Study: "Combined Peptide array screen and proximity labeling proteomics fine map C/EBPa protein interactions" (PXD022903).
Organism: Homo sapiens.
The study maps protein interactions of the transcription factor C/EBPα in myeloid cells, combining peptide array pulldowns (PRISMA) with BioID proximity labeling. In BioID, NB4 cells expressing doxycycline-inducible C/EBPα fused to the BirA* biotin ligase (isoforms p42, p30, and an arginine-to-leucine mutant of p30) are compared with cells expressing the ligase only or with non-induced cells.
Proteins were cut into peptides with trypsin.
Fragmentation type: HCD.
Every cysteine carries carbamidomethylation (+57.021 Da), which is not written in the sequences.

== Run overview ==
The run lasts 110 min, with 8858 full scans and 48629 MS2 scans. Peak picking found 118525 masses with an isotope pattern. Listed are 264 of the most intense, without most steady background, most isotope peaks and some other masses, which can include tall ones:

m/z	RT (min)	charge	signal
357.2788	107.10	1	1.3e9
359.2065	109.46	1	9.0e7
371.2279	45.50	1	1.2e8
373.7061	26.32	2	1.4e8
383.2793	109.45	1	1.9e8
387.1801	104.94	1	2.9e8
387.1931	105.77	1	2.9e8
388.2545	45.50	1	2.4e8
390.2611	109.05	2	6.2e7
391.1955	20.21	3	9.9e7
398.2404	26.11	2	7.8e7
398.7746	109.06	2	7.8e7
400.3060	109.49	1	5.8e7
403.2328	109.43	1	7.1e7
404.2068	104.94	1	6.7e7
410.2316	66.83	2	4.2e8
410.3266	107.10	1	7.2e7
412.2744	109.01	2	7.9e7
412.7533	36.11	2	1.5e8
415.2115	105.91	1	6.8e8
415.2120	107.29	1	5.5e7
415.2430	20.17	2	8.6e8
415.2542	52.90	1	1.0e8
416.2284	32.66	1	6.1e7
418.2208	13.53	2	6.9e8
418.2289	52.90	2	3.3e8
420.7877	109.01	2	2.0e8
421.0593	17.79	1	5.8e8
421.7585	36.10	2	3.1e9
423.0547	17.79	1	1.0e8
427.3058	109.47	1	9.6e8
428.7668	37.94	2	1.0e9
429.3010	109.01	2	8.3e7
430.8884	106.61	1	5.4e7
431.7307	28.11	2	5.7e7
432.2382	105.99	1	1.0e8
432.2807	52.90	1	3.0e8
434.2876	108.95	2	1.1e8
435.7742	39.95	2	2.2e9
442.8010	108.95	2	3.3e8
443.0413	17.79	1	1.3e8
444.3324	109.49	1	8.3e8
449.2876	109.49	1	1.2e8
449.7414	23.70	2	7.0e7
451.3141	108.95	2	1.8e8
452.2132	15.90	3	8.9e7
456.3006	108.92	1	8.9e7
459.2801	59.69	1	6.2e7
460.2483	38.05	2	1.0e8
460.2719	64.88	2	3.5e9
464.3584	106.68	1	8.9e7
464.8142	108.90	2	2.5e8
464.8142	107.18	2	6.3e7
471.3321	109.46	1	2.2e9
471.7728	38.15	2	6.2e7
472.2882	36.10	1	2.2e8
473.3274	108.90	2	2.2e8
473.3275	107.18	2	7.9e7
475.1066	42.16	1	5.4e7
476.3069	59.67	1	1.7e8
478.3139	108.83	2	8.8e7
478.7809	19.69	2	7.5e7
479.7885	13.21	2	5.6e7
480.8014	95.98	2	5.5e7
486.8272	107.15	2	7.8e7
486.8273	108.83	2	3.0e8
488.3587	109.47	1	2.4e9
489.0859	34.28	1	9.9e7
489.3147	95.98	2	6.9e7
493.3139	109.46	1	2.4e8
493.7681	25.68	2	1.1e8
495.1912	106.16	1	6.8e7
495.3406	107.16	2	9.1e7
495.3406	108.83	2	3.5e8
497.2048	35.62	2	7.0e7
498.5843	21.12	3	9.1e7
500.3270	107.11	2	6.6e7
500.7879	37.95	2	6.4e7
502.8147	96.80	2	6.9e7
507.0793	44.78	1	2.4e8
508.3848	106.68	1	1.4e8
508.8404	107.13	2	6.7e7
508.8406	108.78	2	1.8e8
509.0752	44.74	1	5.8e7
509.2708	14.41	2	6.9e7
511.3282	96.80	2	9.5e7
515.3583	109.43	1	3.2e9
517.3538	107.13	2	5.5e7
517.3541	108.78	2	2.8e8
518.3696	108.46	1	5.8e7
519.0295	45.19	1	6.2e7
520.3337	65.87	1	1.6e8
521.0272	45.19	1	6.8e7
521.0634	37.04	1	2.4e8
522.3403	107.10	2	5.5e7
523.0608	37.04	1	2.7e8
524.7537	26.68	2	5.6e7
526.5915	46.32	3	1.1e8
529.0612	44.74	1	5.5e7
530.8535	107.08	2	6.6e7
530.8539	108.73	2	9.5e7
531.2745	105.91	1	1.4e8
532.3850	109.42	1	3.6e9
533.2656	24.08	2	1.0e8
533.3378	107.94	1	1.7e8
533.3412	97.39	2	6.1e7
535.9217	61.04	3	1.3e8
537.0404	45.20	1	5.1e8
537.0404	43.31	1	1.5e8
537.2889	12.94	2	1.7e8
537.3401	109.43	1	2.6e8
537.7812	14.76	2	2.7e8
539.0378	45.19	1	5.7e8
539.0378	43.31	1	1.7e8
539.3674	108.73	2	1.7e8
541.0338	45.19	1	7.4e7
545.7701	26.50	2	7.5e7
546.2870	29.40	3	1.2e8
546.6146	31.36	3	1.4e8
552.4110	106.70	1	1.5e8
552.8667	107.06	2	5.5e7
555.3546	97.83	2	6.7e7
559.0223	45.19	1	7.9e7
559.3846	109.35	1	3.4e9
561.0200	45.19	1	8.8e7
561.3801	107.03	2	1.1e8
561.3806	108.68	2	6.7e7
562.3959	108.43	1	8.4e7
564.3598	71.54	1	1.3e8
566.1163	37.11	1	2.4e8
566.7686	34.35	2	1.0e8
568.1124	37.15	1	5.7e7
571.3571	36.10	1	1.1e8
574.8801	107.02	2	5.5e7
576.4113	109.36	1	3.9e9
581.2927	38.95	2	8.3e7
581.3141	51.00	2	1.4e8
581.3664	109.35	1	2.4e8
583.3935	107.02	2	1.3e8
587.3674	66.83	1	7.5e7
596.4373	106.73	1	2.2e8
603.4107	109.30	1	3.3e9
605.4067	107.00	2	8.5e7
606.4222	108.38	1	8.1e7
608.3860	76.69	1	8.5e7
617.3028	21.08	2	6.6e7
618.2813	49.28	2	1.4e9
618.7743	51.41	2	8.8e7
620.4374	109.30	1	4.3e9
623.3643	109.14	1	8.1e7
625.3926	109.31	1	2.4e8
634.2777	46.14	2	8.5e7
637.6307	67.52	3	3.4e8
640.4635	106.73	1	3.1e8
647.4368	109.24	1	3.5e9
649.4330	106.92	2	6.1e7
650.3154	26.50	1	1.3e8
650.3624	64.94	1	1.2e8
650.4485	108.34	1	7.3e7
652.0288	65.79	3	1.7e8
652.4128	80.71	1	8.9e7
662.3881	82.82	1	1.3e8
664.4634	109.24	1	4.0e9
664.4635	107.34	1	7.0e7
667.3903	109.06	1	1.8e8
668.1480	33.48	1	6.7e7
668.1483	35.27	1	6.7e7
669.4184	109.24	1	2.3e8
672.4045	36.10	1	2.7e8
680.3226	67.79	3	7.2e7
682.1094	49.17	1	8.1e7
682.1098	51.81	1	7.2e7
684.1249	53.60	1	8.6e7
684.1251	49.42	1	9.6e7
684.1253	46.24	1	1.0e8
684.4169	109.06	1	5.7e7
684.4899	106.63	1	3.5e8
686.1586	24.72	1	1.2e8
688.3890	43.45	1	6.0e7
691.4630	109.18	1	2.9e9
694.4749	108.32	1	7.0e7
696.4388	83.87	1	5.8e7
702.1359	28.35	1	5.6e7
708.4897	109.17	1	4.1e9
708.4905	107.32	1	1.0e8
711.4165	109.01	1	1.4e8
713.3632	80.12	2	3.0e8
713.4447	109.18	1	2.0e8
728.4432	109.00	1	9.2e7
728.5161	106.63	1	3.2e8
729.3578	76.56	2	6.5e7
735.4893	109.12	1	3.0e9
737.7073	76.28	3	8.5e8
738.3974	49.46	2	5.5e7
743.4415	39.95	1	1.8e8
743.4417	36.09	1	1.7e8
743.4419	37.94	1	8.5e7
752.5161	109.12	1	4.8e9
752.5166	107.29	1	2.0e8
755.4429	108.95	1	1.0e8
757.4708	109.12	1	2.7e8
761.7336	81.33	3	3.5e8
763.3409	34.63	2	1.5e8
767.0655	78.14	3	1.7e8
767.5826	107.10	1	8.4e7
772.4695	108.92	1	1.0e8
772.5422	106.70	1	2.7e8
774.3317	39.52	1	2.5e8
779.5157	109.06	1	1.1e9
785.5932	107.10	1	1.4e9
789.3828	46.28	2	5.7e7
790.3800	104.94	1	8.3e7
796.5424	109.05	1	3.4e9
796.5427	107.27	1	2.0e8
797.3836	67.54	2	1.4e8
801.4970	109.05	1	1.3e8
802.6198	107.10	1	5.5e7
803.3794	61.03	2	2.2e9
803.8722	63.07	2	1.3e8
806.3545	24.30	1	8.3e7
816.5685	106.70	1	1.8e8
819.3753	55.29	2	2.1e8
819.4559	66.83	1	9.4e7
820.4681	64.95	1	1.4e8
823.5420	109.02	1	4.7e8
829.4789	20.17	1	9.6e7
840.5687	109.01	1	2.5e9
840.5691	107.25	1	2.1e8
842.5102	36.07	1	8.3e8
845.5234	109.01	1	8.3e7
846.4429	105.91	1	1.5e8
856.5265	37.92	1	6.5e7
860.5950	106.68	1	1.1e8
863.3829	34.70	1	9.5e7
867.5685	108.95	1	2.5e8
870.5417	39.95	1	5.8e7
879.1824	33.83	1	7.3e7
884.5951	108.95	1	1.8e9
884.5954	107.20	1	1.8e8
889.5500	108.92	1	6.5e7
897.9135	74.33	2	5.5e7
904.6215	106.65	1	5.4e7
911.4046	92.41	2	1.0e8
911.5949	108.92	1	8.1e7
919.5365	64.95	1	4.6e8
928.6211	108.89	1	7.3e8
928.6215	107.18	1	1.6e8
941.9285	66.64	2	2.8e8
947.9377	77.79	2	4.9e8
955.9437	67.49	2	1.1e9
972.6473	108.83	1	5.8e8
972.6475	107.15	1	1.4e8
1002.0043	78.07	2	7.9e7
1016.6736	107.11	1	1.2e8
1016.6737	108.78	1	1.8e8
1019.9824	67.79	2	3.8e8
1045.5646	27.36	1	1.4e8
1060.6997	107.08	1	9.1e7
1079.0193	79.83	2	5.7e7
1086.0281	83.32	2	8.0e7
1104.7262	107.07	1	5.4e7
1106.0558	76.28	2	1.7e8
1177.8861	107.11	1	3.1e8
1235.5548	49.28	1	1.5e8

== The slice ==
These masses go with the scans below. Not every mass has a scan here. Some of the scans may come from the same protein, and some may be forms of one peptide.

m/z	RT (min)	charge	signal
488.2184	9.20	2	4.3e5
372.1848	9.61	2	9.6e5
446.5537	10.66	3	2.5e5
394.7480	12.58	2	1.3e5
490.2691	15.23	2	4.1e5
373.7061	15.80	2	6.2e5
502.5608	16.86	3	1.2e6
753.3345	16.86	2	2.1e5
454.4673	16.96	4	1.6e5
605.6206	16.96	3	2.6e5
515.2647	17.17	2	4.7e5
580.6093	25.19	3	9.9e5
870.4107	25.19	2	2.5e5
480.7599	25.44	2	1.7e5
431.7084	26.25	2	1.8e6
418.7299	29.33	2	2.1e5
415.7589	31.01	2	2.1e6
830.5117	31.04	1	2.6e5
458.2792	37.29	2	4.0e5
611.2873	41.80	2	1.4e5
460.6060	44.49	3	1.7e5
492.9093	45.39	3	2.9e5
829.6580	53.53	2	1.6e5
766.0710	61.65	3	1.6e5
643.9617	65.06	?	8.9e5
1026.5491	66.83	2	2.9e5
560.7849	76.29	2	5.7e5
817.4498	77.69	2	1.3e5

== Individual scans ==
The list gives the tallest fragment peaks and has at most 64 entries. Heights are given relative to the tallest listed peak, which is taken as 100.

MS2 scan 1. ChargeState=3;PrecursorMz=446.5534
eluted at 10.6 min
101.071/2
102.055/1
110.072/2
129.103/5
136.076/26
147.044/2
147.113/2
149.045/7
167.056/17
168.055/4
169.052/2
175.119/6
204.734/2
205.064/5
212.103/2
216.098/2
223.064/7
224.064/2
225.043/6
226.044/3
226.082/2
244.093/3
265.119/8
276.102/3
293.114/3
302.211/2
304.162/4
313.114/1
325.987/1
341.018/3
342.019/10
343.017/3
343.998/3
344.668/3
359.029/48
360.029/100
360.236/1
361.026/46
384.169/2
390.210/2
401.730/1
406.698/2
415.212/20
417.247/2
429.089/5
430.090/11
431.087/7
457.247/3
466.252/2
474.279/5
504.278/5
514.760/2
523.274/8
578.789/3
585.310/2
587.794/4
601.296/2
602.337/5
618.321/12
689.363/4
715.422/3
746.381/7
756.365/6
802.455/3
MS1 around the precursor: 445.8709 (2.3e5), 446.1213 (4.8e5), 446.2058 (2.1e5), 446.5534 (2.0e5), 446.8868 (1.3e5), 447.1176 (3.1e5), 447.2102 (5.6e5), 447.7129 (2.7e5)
Best hit: YENESLQNGRK (confidence 0.99)
Peak labels:
101.071: immonium Q
102.055: immonium E
129.103: y1-H2O
136.076: immonium Y
147.113: y1
265.119: a2
293.114: b2
360.236: y3
401.730: y7++
466.252: y8++
474.279: y4
514.760: y9-NH3++
523.274: y9++
578.789: y10-H2O++
585.310: y5-NH3
587.794: y10++
602.337: y5
715.422: y6
802.455: y7
Probably co-isolated: M(+15.99)GANSLER, 2+, precursor 447.21. Ions: y1 175.119, b2 205.064, b3 276.102, y2 304.162, y3 417.247, y4 504.278, y5 618.321, y6 689.363, y7 746.381

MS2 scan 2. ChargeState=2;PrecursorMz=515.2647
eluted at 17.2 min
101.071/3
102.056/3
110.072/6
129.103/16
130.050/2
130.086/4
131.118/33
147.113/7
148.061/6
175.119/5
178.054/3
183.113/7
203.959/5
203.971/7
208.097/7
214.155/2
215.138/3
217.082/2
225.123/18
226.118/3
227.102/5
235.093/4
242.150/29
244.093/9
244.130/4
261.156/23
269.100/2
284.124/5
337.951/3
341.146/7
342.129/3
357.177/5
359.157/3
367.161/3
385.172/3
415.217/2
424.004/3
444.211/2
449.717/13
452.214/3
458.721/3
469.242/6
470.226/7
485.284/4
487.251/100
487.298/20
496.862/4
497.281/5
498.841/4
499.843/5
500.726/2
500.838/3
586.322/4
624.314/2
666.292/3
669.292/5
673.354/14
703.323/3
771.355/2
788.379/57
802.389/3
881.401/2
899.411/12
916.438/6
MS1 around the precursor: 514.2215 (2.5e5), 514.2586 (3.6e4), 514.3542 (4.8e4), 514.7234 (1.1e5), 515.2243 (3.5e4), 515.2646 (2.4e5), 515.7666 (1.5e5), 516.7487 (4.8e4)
Best hit: LQDSVPENK (confidence 0.99)
Peak labels:
101.071: immonium Q
102.056: immonium E
129.103: y1-H2O
130.086: y1-NH3
147.113: y1
214.155: a2
225.123: b2-NH3
227.102: internal PE
242.150: b2
244.093: internal QD
244.130: y4++
261.156: y2
341.146: internal PEN
357.177: b3
444.211: b4
449.717: y8-H2O++
458.721: y8++
469.242: y4-H2O
470.226: y4-NH3
487.251: y4
586.322: y5
673.354: y6
771.355: y7-NH3
788.379: y7
899.411: y8-NH3
916.438: y8

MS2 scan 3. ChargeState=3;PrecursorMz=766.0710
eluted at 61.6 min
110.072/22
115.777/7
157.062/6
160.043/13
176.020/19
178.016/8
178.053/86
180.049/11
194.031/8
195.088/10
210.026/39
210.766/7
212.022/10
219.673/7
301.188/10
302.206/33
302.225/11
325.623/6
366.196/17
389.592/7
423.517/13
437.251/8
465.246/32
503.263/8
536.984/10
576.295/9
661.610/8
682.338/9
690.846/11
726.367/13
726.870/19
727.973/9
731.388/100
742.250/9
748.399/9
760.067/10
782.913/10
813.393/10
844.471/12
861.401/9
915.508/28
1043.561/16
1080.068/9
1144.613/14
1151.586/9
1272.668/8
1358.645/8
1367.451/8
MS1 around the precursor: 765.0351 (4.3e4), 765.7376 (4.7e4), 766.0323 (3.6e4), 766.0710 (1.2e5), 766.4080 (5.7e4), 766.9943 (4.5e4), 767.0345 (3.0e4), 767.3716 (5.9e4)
Best hit: HGYEKPTPIQTQAIPAIMSGR as its M+1 isotope (confidence 0.90)
Peak labels:
110.072: immonium H
195.088: b2
366.196: y7++
503.263: b9-H2O++
576.295: b10++
682.338: b12-NH3++
690.846: b12++
726.367: b13++
726.870: b13++ isotope
731.388: y7
760.067: parent-NH3+++
782.913: b14++
813.393: b7
844.471: y8
915.508: y9
1043.561: y10
1144.613: y11
1151.586: b10
1272.668: y12

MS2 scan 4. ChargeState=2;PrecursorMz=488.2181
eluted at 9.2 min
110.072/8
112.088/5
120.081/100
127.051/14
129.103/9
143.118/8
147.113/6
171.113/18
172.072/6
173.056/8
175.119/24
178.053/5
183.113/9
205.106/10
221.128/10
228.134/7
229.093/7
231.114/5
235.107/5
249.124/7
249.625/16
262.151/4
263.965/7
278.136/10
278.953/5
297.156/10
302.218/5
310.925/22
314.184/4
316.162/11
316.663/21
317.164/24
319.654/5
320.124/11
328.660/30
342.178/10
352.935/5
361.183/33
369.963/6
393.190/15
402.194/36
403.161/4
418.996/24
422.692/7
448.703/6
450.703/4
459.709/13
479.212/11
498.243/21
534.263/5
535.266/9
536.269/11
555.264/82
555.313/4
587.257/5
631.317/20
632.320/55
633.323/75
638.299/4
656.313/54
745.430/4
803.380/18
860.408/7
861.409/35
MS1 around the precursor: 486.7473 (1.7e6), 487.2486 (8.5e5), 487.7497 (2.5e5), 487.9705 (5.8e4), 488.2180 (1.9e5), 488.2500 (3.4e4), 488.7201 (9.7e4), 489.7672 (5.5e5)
Best hit: GDFTGHGER (confidence 0.99)
Peak labels:
110.072: immonium H
112.088: immonium R-NH3
120.081: immonium F
173.056: b2
175.119: y1
221.128: internal FT-CO
231.114: internal FT-H2O
249.124: internal FT
249.625: y4++
278.136: y5++
319.654: y6-H2O++
320.124: b3
328.660: y6++
361.183: y3
393.190: y7-H2O++
402.194: y7++
403.161: b4-H2O
450.703: y8-H2O++
459.709: y8++
479.212: parent-H2O++
498.243: y4
555.264: y5
638.299: y6-H2O
656.313: y6
803.380: y7

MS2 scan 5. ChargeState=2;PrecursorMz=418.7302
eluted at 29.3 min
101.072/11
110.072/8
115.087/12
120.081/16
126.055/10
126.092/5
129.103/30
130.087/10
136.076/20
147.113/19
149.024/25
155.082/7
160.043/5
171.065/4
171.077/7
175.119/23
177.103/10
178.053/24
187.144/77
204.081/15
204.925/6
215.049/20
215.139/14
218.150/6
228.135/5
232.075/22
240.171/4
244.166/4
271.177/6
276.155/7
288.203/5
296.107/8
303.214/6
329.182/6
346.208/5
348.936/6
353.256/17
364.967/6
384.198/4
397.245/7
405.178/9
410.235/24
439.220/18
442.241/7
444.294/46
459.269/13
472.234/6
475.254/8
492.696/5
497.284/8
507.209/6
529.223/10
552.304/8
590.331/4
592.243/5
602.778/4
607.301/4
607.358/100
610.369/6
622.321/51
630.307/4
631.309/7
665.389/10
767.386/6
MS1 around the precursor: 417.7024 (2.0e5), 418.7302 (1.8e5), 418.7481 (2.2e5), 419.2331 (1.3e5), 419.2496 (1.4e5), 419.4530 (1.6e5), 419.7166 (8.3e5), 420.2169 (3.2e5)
Best hit: TLFEQAK (confidence 0.98)
Peak labels:
101.072: immonium Q
120.081: immonium F
129.103: y1-H2O
130.087: y1-NH3
147.113: y1
187.144: a2
215.139: b2
218.150: y2
329.182: y3-NH3
346.208: y3
405.178: internal FEQ
475.254: y4
622.321: y5

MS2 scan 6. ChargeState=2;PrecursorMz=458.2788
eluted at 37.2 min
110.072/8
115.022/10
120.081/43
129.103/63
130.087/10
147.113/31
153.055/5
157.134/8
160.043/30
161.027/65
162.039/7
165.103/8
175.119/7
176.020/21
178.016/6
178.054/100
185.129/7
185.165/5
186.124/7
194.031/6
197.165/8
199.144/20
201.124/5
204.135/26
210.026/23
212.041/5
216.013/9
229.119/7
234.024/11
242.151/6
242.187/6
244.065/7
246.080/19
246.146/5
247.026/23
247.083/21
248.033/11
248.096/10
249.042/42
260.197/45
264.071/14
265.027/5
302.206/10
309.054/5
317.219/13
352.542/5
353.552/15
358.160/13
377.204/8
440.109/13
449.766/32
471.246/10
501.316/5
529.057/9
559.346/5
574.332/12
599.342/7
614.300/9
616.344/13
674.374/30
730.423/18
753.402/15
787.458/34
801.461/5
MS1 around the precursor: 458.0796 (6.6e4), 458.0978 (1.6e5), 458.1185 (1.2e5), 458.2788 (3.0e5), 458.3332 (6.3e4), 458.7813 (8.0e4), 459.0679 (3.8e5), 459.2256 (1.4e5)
Best hit: KLDELLGK (confidence 0.99)
Peak labels:
129.103: y1-H2O
130.087: y1-NH3
147.113: y1
186.124: y2-H2O
204.135: y2
242.187: b2
317.219: y3
449.766: parent-NH3++
559.346: y5
599.342: b5
674.374: y6
787.458: y7

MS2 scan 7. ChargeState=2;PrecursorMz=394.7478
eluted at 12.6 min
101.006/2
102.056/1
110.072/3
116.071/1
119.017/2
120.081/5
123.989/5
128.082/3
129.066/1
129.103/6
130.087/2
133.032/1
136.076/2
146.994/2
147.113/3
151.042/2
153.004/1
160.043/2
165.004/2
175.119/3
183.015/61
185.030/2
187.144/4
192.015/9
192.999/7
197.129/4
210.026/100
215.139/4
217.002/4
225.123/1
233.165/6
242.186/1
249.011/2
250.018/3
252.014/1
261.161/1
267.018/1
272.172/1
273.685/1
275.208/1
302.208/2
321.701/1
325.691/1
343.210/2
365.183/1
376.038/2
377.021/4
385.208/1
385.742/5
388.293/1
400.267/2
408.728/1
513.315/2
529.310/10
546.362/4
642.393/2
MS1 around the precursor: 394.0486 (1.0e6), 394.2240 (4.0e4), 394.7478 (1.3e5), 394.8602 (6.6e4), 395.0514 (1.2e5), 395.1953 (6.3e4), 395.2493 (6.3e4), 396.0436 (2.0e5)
Best hit: ELSALKK (confidence 0.90)
Peak labels:
102.056: a1
129.103: y1-H2O
130.087: y1-NH3
147.113: y1
215.139: a2
225.123: b2-H2O
273.685: y5++
275.208: y2
385.742: parent-H2O++
388.293: y3
546.362: y5

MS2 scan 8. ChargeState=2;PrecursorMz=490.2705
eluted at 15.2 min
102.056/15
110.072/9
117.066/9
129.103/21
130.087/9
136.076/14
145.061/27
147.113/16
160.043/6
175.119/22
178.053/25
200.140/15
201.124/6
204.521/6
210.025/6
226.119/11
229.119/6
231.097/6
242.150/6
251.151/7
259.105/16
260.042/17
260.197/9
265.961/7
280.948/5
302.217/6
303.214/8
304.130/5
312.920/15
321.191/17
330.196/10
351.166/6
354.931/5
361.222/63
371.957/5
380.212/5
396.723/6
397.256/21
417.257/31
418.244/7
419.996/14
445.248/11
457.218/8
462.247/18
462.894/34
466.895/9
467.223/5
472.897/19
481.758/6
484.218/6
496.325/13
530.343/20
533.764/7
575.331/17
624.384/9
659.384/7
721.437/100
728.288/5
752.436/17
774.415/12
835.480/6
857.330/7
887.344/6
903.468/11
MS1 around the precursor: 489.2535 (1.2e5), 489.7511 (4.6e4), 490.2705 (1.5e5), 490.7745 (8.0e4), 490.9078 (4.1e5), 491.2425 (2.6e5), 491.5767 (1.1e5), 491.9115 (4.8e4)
Best hit: SGNPQVHIK (confidence 0.99)
Peak labels:
110.072: immonium H
117.066: a2
129.103: y1-H2O
130.087: y1-NH3
145.061: b2
147.113: y1
259.105: b3
260.197: y2
361.222: y6++
397.256: y3
418.244: y7++
462.247: internal PQVH
481.758: parent-NH3++
484.218: b5
496.325: y4
575.331: internal PQVHI
624.384: y5
721.437: y6
835.480: y7

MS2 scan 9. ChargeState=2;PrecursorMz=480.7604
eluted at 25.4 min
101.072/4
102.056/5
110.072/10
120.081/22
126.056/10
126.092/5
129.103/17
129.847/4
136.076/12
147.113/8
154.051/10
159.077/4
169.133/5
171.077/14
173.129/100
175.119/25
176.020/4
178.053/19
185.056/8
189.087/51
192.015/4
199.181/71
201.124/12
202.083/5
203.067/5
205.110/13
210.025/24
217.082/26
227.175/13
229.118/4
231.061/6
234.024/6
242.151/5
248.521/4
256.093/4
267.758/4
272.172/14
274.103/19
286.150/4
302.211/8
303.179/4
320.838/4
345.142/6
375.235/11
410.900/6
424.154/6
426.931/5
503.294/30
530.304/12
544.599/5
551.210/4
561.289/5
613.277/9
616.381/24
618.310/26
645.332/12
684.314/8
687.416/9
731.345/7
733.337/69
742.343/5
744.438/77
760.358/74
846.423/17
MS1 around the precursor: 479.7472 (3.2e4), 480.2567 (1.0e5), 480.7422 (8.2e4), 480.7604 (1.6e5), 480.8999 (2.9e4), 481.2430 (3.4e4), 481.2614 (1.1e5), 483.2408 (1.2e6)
Best hit: SEGAIQSLR (confidence 0.99)
Peak labels:
101.072: immonium Q
102.056: immonium E
175.119: y1
189.087: a2
217.082: b2
242.151: internal GAI
256.093: b3-H2O
274.103: b3
345.142: b4
375.235: y3
503.294: y4
616.381: y5
687.416: y6
744.438: y7

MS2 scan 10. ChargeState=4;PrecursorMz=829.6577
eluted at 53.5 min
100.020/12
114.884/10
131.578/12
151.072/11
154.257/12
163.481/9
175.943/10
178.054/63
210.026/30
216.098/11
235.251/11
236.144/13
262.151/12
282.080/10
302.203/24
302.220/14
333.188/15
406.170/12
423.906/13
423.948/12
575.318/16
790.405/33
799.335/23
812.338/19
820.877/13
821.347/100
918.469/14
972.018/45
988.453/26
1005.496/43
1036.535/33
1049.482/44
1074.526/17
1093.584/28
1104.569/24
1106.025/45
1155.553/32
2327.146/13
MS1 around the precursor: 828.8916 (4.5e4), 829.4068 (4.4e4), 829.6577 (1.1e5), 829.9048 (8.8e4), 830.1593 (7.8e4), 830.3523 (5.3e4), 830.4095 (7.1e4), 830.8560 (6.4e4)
Best hit: STQEHQGM(+15.99)AGSLEGTTRPNVLVSQTNELASR as its M+1 isotope (confidence 0.90)
Peak labels:
131.578: y2++
216.098: internal SQ
262.151: y2
333.188: y3
575.318: y5
790.405: y7
918.469: y8
972.018: y18++
1005.496: y9
1036.535: y19++
1049.482: b20++
1104.569: y10
1106.025: b21++
1155.553: b22++

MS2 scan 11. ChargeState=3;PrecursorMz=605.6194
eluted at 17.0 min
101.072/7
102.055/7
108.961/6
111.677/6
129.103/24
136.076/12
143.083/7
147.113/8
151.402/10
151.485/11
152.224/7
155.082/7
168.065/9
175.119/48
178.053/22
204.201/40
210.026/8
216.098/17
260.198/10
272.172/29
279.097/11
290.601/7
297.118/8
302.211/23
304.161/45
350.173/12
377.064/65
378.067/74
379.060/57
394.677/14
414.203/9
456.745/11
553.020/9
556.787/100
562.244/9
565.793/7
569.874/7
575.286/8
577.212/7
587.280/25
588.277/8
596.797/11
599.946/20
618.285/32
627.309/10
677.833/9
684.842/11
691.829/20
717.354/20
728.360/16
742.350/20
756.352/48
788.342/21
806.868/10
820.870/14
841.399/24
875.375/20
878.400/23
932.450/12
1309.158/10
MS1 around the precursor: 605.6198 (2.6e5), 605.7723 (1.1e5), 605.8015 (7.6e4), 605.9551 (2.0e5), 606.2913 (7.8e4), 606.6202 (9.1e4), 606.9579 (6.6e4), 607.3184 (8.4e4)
Best hit: RRPCEQISPEEEER (confidence 0.99)
Peak labels:
101.072: immonium Q
102.055: immonium E
175.119: y1
304.161: y2
350.173: b5++
394.677: y6++
414.203: b6++
562.244: y4
599.946: parent-NH3+++
627.309: b10++
691.829: b11++
756.352: b12++
788.342: y6
820.870: b13++
875.375: y7

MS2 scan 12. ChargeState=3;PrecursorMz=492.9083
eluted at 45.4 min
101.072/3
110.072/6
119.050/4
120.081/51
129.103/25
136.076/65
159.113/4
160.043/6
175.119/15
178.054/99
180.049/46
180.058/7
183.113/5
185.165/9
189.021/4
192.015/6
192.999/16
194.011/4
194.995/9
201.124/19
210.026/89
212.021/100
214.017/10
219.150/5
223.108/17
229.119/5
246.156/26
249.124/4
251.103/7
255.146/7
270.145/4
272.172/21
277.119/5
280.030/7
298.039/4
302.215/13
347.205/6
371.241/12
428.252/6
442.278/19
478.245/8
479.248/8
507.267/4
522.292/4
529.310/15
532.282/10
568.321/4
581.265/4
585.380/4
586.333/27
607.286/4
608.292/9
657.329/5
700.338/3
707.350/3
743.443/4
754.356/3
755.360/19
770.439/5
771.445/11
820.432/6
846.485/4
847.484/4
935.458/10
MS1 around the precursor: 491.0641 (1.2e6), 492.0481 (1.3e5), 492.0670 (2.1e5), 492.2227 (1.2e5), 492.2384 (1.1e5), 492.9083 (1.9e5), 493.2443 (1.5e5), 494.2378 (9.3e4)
Best hit: YSYKDSFGSAVPR (confidence 0.99)
Peak labels:
120.081: immonium F
136.076: immonium Y
175.119: y1
223.108: a2
251.103: b2
255.146: y2-NH3
272.172: y2
371.241: y3
442.278: y4
529.310: y5
532.282: y10++
568.321: y6-H2O
586.333: y6
657.329: y12++
820.432: y8
935.458: y9
Probably co-isolated: EVFEMATR, 2+, precursor 491.74. Ions: b2 229.119, y3 347.205, y4 478.245, y5 607.286, y6 754.356

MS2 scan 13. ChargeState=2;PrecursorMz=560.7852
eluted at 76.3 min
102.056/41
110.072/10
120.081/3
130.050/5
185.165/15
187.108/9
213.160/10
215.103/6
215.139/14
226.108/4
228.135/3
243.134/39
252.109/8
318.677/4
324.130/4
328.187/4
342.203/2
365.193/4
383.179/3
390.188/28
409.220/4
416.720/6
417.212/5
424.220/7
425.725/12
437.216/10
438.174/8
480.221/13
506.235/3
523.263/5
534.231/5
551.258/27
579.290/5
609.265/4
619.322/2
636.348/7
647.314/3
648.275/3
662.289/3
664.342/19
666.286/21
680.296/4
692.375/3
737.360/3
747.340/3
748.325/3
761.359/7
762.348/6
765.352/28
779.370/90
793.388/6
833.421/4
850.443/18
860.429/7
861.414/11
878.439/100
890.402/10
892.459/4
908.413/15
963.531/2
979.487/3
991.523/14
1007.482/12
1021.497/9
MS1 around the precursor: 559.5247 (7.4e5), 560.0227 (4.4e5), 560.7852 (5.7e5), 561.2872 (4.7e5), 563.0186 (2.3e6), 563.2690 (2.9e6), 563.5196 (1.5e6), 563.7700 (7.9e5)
Best hit: IEGLGGSVM(+15.99)NK (confidence 0.40); else IELGGGSVM(+15.99)NK (confidence 0.35)
Two adjacent residues could be the other way round.
Peak labels (top candidate):
102.056: immonium E
215.139: a2
228.135: internal GLG
243.134: b2
860.429: b9
861.414: y9-NH3
878.439: y9
1007.482: y10

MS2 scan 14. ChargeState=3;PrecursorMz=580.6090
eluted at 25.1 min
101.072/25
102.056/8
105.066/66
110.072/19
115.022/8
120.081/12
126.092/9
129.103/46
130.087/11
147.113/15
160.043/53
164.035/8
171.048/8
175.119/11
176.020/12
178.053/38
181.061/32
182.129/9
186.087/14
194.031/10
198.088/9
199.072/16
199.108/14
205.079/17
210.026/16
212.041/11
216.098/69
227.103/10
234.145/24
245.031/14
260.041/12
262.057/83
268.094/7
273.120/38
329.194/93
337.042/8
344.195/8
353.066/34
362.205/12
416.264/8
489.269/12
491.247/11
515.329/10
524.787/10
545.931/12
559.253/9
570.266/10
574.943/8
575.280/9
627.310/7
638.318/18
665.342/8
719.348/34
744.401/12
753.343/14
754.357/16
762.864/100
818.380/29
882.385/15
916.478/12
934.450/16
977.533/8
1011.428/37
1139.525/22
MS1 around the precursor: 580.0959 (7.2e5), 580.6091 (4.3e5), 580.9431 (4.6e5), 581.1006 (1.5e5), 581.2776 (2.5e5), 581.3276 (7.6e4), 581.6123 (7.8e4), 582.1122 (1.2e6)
Best hit: SQSGQIKEEDFEQSK (confidence 0.99)
Peak labels:
101.072: immonium Q
102.056: immonium E
120.081: immonium F
129.103: y1-H2O
130.087: y1-NH3
147.113: y1
198.088: b2-H2O
199.072: b2-NH3
216.098: b2
234.145: y2
273.120: internal QSG
344.195: y3-H2O
362.205: y3
491.247: y4
570.266: y9++
638.318: y5
719.348: y12++
753.343: y6
754.357: y13-NH3++
762.864: y13++
818.380: y14-NH3++
882.385: y7
1011.428: y8
1139.525: y9

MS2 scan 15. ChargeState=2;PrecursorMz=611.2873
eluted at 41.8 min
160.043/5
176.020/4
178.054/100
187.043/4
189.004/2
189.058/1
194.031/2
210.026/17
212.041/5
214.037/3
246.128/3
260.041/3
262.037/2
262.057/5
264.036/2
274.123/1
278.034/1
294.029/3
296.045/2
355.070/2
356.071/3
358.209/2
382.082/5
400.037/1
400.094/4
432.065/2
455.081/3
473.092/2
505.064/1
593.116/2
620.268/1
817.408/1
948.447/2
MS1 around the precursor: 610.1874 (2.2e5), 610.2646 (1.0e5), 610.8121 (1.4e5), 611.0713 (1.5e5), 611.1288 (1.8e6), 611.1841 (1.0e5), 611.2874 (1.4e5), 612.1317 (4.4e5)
Best hit: CLMSSDGLPNK (confidence 0.90)
Peak labels:
246.128: a2
274.123: b2
358.209: y3
817.408: y8
948.447: y9

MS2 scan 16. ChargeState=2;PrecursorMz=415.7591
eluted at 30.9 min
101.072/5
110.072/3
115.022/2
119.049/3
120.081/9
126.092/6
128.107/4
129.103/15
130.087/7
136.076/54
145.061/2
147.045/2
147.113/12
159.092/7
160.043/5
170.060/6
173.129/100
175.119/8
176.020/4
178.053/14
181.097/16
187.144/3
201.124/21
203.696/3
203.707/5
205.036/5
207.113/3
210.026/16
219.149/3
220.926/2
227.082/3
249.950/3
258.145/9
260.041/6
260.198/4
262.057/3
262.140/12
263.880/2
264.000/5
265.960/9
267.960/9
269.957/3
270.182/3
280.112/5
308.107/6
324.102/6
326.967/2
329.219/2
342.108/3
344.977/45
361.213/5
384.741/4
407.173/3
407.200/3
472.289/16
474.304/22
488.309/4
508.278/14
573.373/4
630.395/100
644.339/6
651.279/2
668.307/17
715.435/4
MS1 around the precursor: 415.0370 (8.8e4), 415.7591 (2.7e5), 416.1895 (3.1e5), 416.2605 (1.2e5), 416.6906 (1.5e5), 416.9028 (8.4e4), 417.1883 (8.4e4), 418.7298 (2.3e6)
Best hit: TVGVIVSR (confidence 0.99)
Peak labels:
173.129: a2
175.119: y1
201.124: b2
258.145: b3
270.182: internal GVI
474.304: y4
573.373: y5
630.395: y6

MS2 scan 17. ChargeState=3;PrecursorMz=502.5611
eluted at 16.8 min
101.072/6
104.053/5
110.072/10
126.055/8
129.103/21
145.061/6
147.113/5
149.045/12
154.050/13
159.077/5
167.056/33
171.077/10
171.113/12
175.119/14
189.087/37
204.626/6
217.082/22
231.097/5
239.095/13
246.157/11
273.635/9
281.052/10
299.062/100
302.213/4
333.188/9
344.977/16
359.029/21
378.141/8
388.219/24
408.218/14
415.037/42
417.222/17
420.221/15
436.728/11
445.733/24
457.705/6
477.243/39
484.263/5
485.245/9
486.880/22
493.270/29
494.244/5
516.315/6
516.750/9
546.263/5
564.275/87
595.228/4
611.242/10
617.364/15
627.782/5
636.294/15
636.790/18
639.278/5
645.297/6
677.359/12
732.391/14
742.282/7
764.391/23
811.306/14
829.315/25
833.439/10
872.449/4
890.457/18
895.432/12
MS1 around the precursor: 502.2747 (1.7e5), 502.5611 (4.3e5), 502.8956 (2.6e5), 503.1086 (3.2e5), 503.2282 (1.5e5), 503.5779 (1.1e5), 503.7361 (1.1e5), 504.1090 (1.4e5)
Best hit: SEQEHMSISGSSAR (confidence 0.99)
Peak labels:
101.072: immonium Q
104.053: immonium M
110.072: immonium H
145.061: internal SG
159.077: internal SA
175.119: y1
189.087: a2
217.082: b2
246.157: y2
273.635: y6-H2O++
333.188: y3
420.221: y4
477.243: y5
516.750: y10++
546.263: y6-H2O
564.275: y6
611.242: b5
636.294: y12-H2O++
636.790: y12-NH3++
645.297: y12++
677.359: y7
742.282: b6
764.391: y8
811.306: b7-H2O
829.315: b7
895.432: y9

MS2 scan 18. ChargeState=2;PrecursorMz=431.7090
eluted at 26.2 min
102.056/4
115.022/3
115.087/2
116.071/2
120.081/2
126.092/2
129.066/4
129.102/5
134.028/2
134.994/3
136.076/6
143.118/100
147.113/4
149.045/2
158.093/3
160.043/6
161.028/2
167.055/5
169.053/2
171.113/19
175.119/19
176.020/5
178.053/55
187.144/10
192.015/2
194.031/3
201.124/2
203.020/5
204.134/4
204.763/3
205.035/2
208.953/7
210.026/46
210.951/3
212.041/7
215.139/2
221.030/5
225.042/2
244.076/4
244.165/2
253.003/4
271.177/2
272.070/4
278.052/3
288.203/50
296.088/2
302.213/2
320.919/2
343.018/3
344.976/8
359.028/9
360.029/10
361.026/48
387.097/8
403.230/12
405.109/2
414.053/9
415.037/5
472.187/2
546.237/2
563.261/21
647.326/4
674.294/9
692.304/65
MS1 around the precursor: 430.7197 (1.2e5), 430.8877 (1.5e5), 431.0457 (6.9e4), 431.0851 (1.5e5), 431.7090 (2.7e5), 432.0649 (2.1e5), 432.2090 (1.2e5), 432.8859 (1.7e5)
Best hit: GIECDIR (confidence 0.99)
Peak labels:
102.056: immonium E
143.118: a2
158.093: y1-NH3
171.113: b2
175.119: y1
271.177: y2-NH3
288.203: y2
387.097: internal ECD-H2O
403.230: y3
405.109: internal ECD
546.237: y4-NH3
563.261: y4
674.294: y5-H2O
692.304: y5

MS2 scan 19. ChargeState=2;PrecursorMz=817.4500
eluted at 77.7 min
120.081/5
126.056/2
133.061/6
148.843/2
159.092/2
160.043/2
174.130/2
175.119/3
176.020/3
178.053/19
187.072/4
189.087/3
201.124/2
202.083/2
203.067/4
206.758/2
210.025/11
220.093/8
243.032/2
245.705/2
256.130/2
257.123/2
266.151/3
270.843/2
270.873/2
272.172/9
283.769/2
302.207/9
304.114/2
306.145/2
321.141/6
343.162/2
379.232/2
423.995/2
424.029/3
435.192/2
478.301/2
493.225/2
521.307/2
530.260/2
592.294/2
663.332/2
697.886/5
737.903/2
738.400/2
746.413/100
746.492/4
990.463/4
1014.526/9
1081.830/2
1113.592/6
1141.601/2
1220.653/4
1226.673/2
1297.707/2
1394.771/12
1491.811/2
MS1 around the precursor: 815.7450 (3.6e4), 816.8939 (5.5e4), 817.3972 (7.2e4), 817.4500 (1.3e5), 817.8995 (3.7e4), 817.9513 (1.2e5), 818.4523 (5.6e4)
Best hit: AAPPALVNGLELSEPR (confidence 0.99)
Peak labels:
175.119: y1
201.124: internal LS
266.151: internal APP
272.172: y2
379.232: internal PPAL
478.301: internal PPALV
521.307: b6
697.886: y13++
737.903: y14-NH3++
738.400: y14-NH3++ isotope
746.413: y14++
1014.526: y9
1113.592: y10
1226.673: y11
1297.707: y12
1394.771: y13
1491.811: y14

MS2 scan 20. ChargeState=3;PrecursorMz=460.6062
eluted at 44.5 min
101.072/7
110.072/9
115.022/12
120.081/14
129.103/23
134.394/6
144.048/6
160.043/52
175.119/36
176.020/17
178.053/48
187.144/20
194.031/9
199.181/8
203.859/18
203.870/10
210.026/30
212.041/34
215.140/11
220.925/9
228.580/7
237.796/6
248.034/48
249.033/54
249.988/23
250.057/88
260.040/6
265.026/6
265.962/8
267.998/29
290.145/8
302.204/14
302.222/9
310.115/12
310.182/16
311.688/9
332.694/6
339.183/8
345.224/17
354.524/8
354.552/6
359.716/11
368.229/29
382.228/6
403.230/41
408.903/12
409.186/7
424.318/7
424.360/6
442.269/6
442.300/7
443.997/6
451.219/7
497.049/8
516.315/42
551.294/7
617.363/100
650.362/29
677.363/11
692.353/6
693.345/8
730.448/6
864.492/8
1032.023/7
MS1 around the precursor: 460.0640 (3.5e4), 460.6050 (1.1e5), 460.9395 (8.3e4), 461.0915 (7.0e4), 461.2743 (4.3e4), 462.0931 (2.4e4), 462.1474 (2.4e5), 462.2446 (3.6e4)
Best hit: LKHGDVITIIDR (confidence 0.99)
Peak labels:
110.072: immonium H
175.119: y1
290.145: y2
310.115: internal HGD
382.228: b7++
403.230: y3
409.186: internal HGDV
516.315: y4
551.294: b5
617.363: y5
650.362: b6
730.448: y6
864.492: b8

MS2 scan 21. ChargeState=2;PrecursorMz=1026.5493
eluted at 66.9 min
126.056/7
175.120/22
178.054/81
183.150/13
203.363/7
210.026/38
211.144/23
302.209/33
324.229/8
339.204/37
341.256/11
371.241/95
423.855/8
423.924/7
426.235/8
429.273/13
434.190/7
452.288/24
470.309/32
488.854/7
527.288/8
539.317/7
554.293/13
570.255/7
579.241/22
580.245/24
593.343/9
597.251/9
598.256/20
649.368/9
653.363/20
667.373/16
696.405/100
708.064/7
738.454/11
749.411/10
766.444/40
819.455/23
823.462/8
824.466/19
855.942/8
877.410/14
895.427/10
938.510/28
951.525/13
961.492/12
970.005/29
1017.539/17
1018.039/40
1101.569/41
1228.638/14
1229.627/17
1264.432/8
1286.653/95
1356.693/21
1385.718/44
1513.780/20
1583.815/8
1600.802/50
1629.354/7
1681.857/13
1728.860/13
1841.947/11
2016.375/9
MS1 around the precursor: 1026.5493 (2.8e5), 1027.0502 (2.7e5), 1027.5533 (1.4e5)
Best hit: LPLQSQVGQYNQPEVPVR (confidence 0.99)
Peak labels:
175.120: y1
183.150: a2
211.144: b2
324.229: b3
339.204: internal PLQ
371.241: y3
426.235: internal PLQS
452.288: b4
470.309: y4
539.317: b5
554.293: internal PLQSQ
649.368: b6-H2O
653.363: internal PLQSQV
667.373: b6
696.405: y6
738.454: a7
749.411: b7-NH3
766.444: b7
823.462: b8
824.466: y7
855.942: y15-H2O++
938.510: y8
951.525: b9
961.492: y17-NH3++
970.005: y17++
1017.539: parent-H2O++
1018.039: parent-NH3++
1101.569: y9
1228.638: b11
1229.627: y10
1286.653: y11
1356.693: b12
1385.718: y12
1513.780: y13
1600.802: y14
1681.857: b15
1728.860: y15
1841.947: y16

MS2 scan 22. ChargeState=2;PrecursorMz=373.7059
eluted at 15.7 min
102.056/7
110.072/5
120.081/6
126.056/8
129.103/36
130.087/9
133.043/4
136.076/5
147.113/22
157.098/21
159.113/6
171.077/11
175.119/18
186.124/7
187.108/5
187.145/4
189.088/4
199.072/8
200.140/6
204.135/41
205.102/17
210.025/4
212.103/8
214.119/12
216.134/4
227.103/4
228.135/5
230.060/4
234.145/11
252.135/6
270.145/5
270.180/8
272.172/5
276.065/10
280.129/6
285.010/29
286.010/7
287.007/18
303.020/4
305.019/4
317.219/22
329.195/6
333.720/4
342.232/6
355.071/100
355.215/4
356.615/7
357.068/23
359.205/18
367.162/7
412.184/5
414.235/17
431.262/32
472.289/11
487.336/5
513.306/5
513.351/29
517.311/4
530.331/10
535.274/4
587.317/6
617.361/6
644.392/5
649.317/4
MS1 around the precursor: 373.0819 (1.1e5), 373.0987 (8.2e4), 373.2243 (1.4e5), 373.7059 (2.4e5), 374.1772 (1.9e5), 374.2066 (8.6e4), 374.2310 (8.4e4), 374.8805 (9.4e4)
Best hit: ESVNLGK (confidence 0.99)
Peak labels:
102.056: a1
129.103: y1-H2O
130.087: y1-NH3
147.113: y1
186.124: y2-H2O
187.108: y2-NH3
189.088: a2
199.072: b2-H2O
204.135: y2
216.134: y4++
317.219: y3
412.184: b4-H2O
414.235: y4-NH3
431.262: y4
513.306: y5-NH3
530.331: y5
617.361: y6

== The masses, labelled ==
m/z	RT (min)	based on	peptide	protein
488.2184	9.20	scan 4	GDFTGHGER	TCF20
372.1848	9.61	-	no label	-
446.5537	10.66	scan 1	YENESLQNGRK	MKI67
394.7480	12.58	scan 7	ELSALKK	MKI67
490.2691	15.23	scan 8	SGNPQVHIK	MKI67
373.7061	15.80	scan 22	ESVNLGK	MKI67
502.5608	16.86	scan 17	SEQEHMSISGSSAR	PUF60
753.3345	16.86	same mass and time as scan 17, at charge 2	SEQEHMSISGSSAR	PUF60
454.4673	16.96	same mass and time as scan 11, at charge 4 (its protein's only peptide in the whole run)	RRPCEQISPEEEER	FOSL1 (rests on one peptide)
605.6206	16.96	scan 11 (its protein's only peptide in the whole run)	RRPCEQISPEEEER	FOSL1 (rests on one peptide)
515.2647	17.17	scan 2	LQDSVPENK	MKI67
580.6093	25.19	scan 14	SQSGQIKEEDFEQSK	TCF20
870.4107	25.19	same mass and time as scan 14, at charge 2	SQSGQIKEEDFEQSK	TCF20
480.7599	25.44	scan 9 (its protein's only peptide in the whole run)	SEGAIQSLR	URB2 (rests on one peptide)
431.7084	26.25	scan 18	GIECDIR	MKI67
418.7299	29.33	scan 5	TLFEQAK	DEAF1
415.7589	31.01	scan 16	TVGVIVSR	TCF20
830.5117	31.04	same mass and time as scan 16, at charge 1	TVGVIVSR	TCF20
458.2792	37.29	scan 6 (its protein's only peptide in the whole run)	KLDELLGK	SMIM12 (rests on one peptide)
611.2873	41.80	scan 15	CLMSSDGLPNK	TCF20
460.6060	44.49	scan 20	LKHGDVITIIDR	MKI67
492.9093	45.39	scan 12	YSYKDSFGSAVPR	TCF20
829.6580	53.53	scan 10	STQEHQGM(+15.99)AGSLEGTTRPNVLVSQTNELASR as its M+1 isotope	TCF20
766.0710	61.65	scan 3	HGYEKPTPIQTQAIPAIMSGR as its M+1 isotope	DDX46
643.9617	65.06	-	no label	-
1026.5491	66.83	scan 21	LPLQSQVGQYNQPEVPVR	TCF20
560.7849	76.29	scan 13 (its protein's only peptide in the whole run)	IEGLGGSVM(+15.99)NK (only a guess)	PPM1D, if the peptide is right (rests on one peptide)
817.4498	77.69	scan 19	AAPPALVNGLELSEPR	DEAF1

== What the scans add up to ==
- Scans 1, 2, 7, 8, 18, 20 and 22: 7 peptides of Proliferation marker protein Ki-67 (MKI67, P46013). These scans cover residues 32-38, 82-93, 97-107, 152-160, 373-379, 1403-1409 and 3079-3087 of its 3256 residues.
- Scans 4, 10, 12, 14, 15, 16 and 21: 7 peptides of Transcription factor 20 (TCF20, Q9UGU0). These scans cover residues 338-355, 603-610, 707-719, 734-742, 771-801, 923-937 and 1163-1173 of its 1960 residues.
- Scans 5 and 19: 2 peptides of Deformed epidermal autoregulatory factor 1 homolog (DEAF1, O75398). These scans cover residues 436-451 and 472-478 of its 565 residues.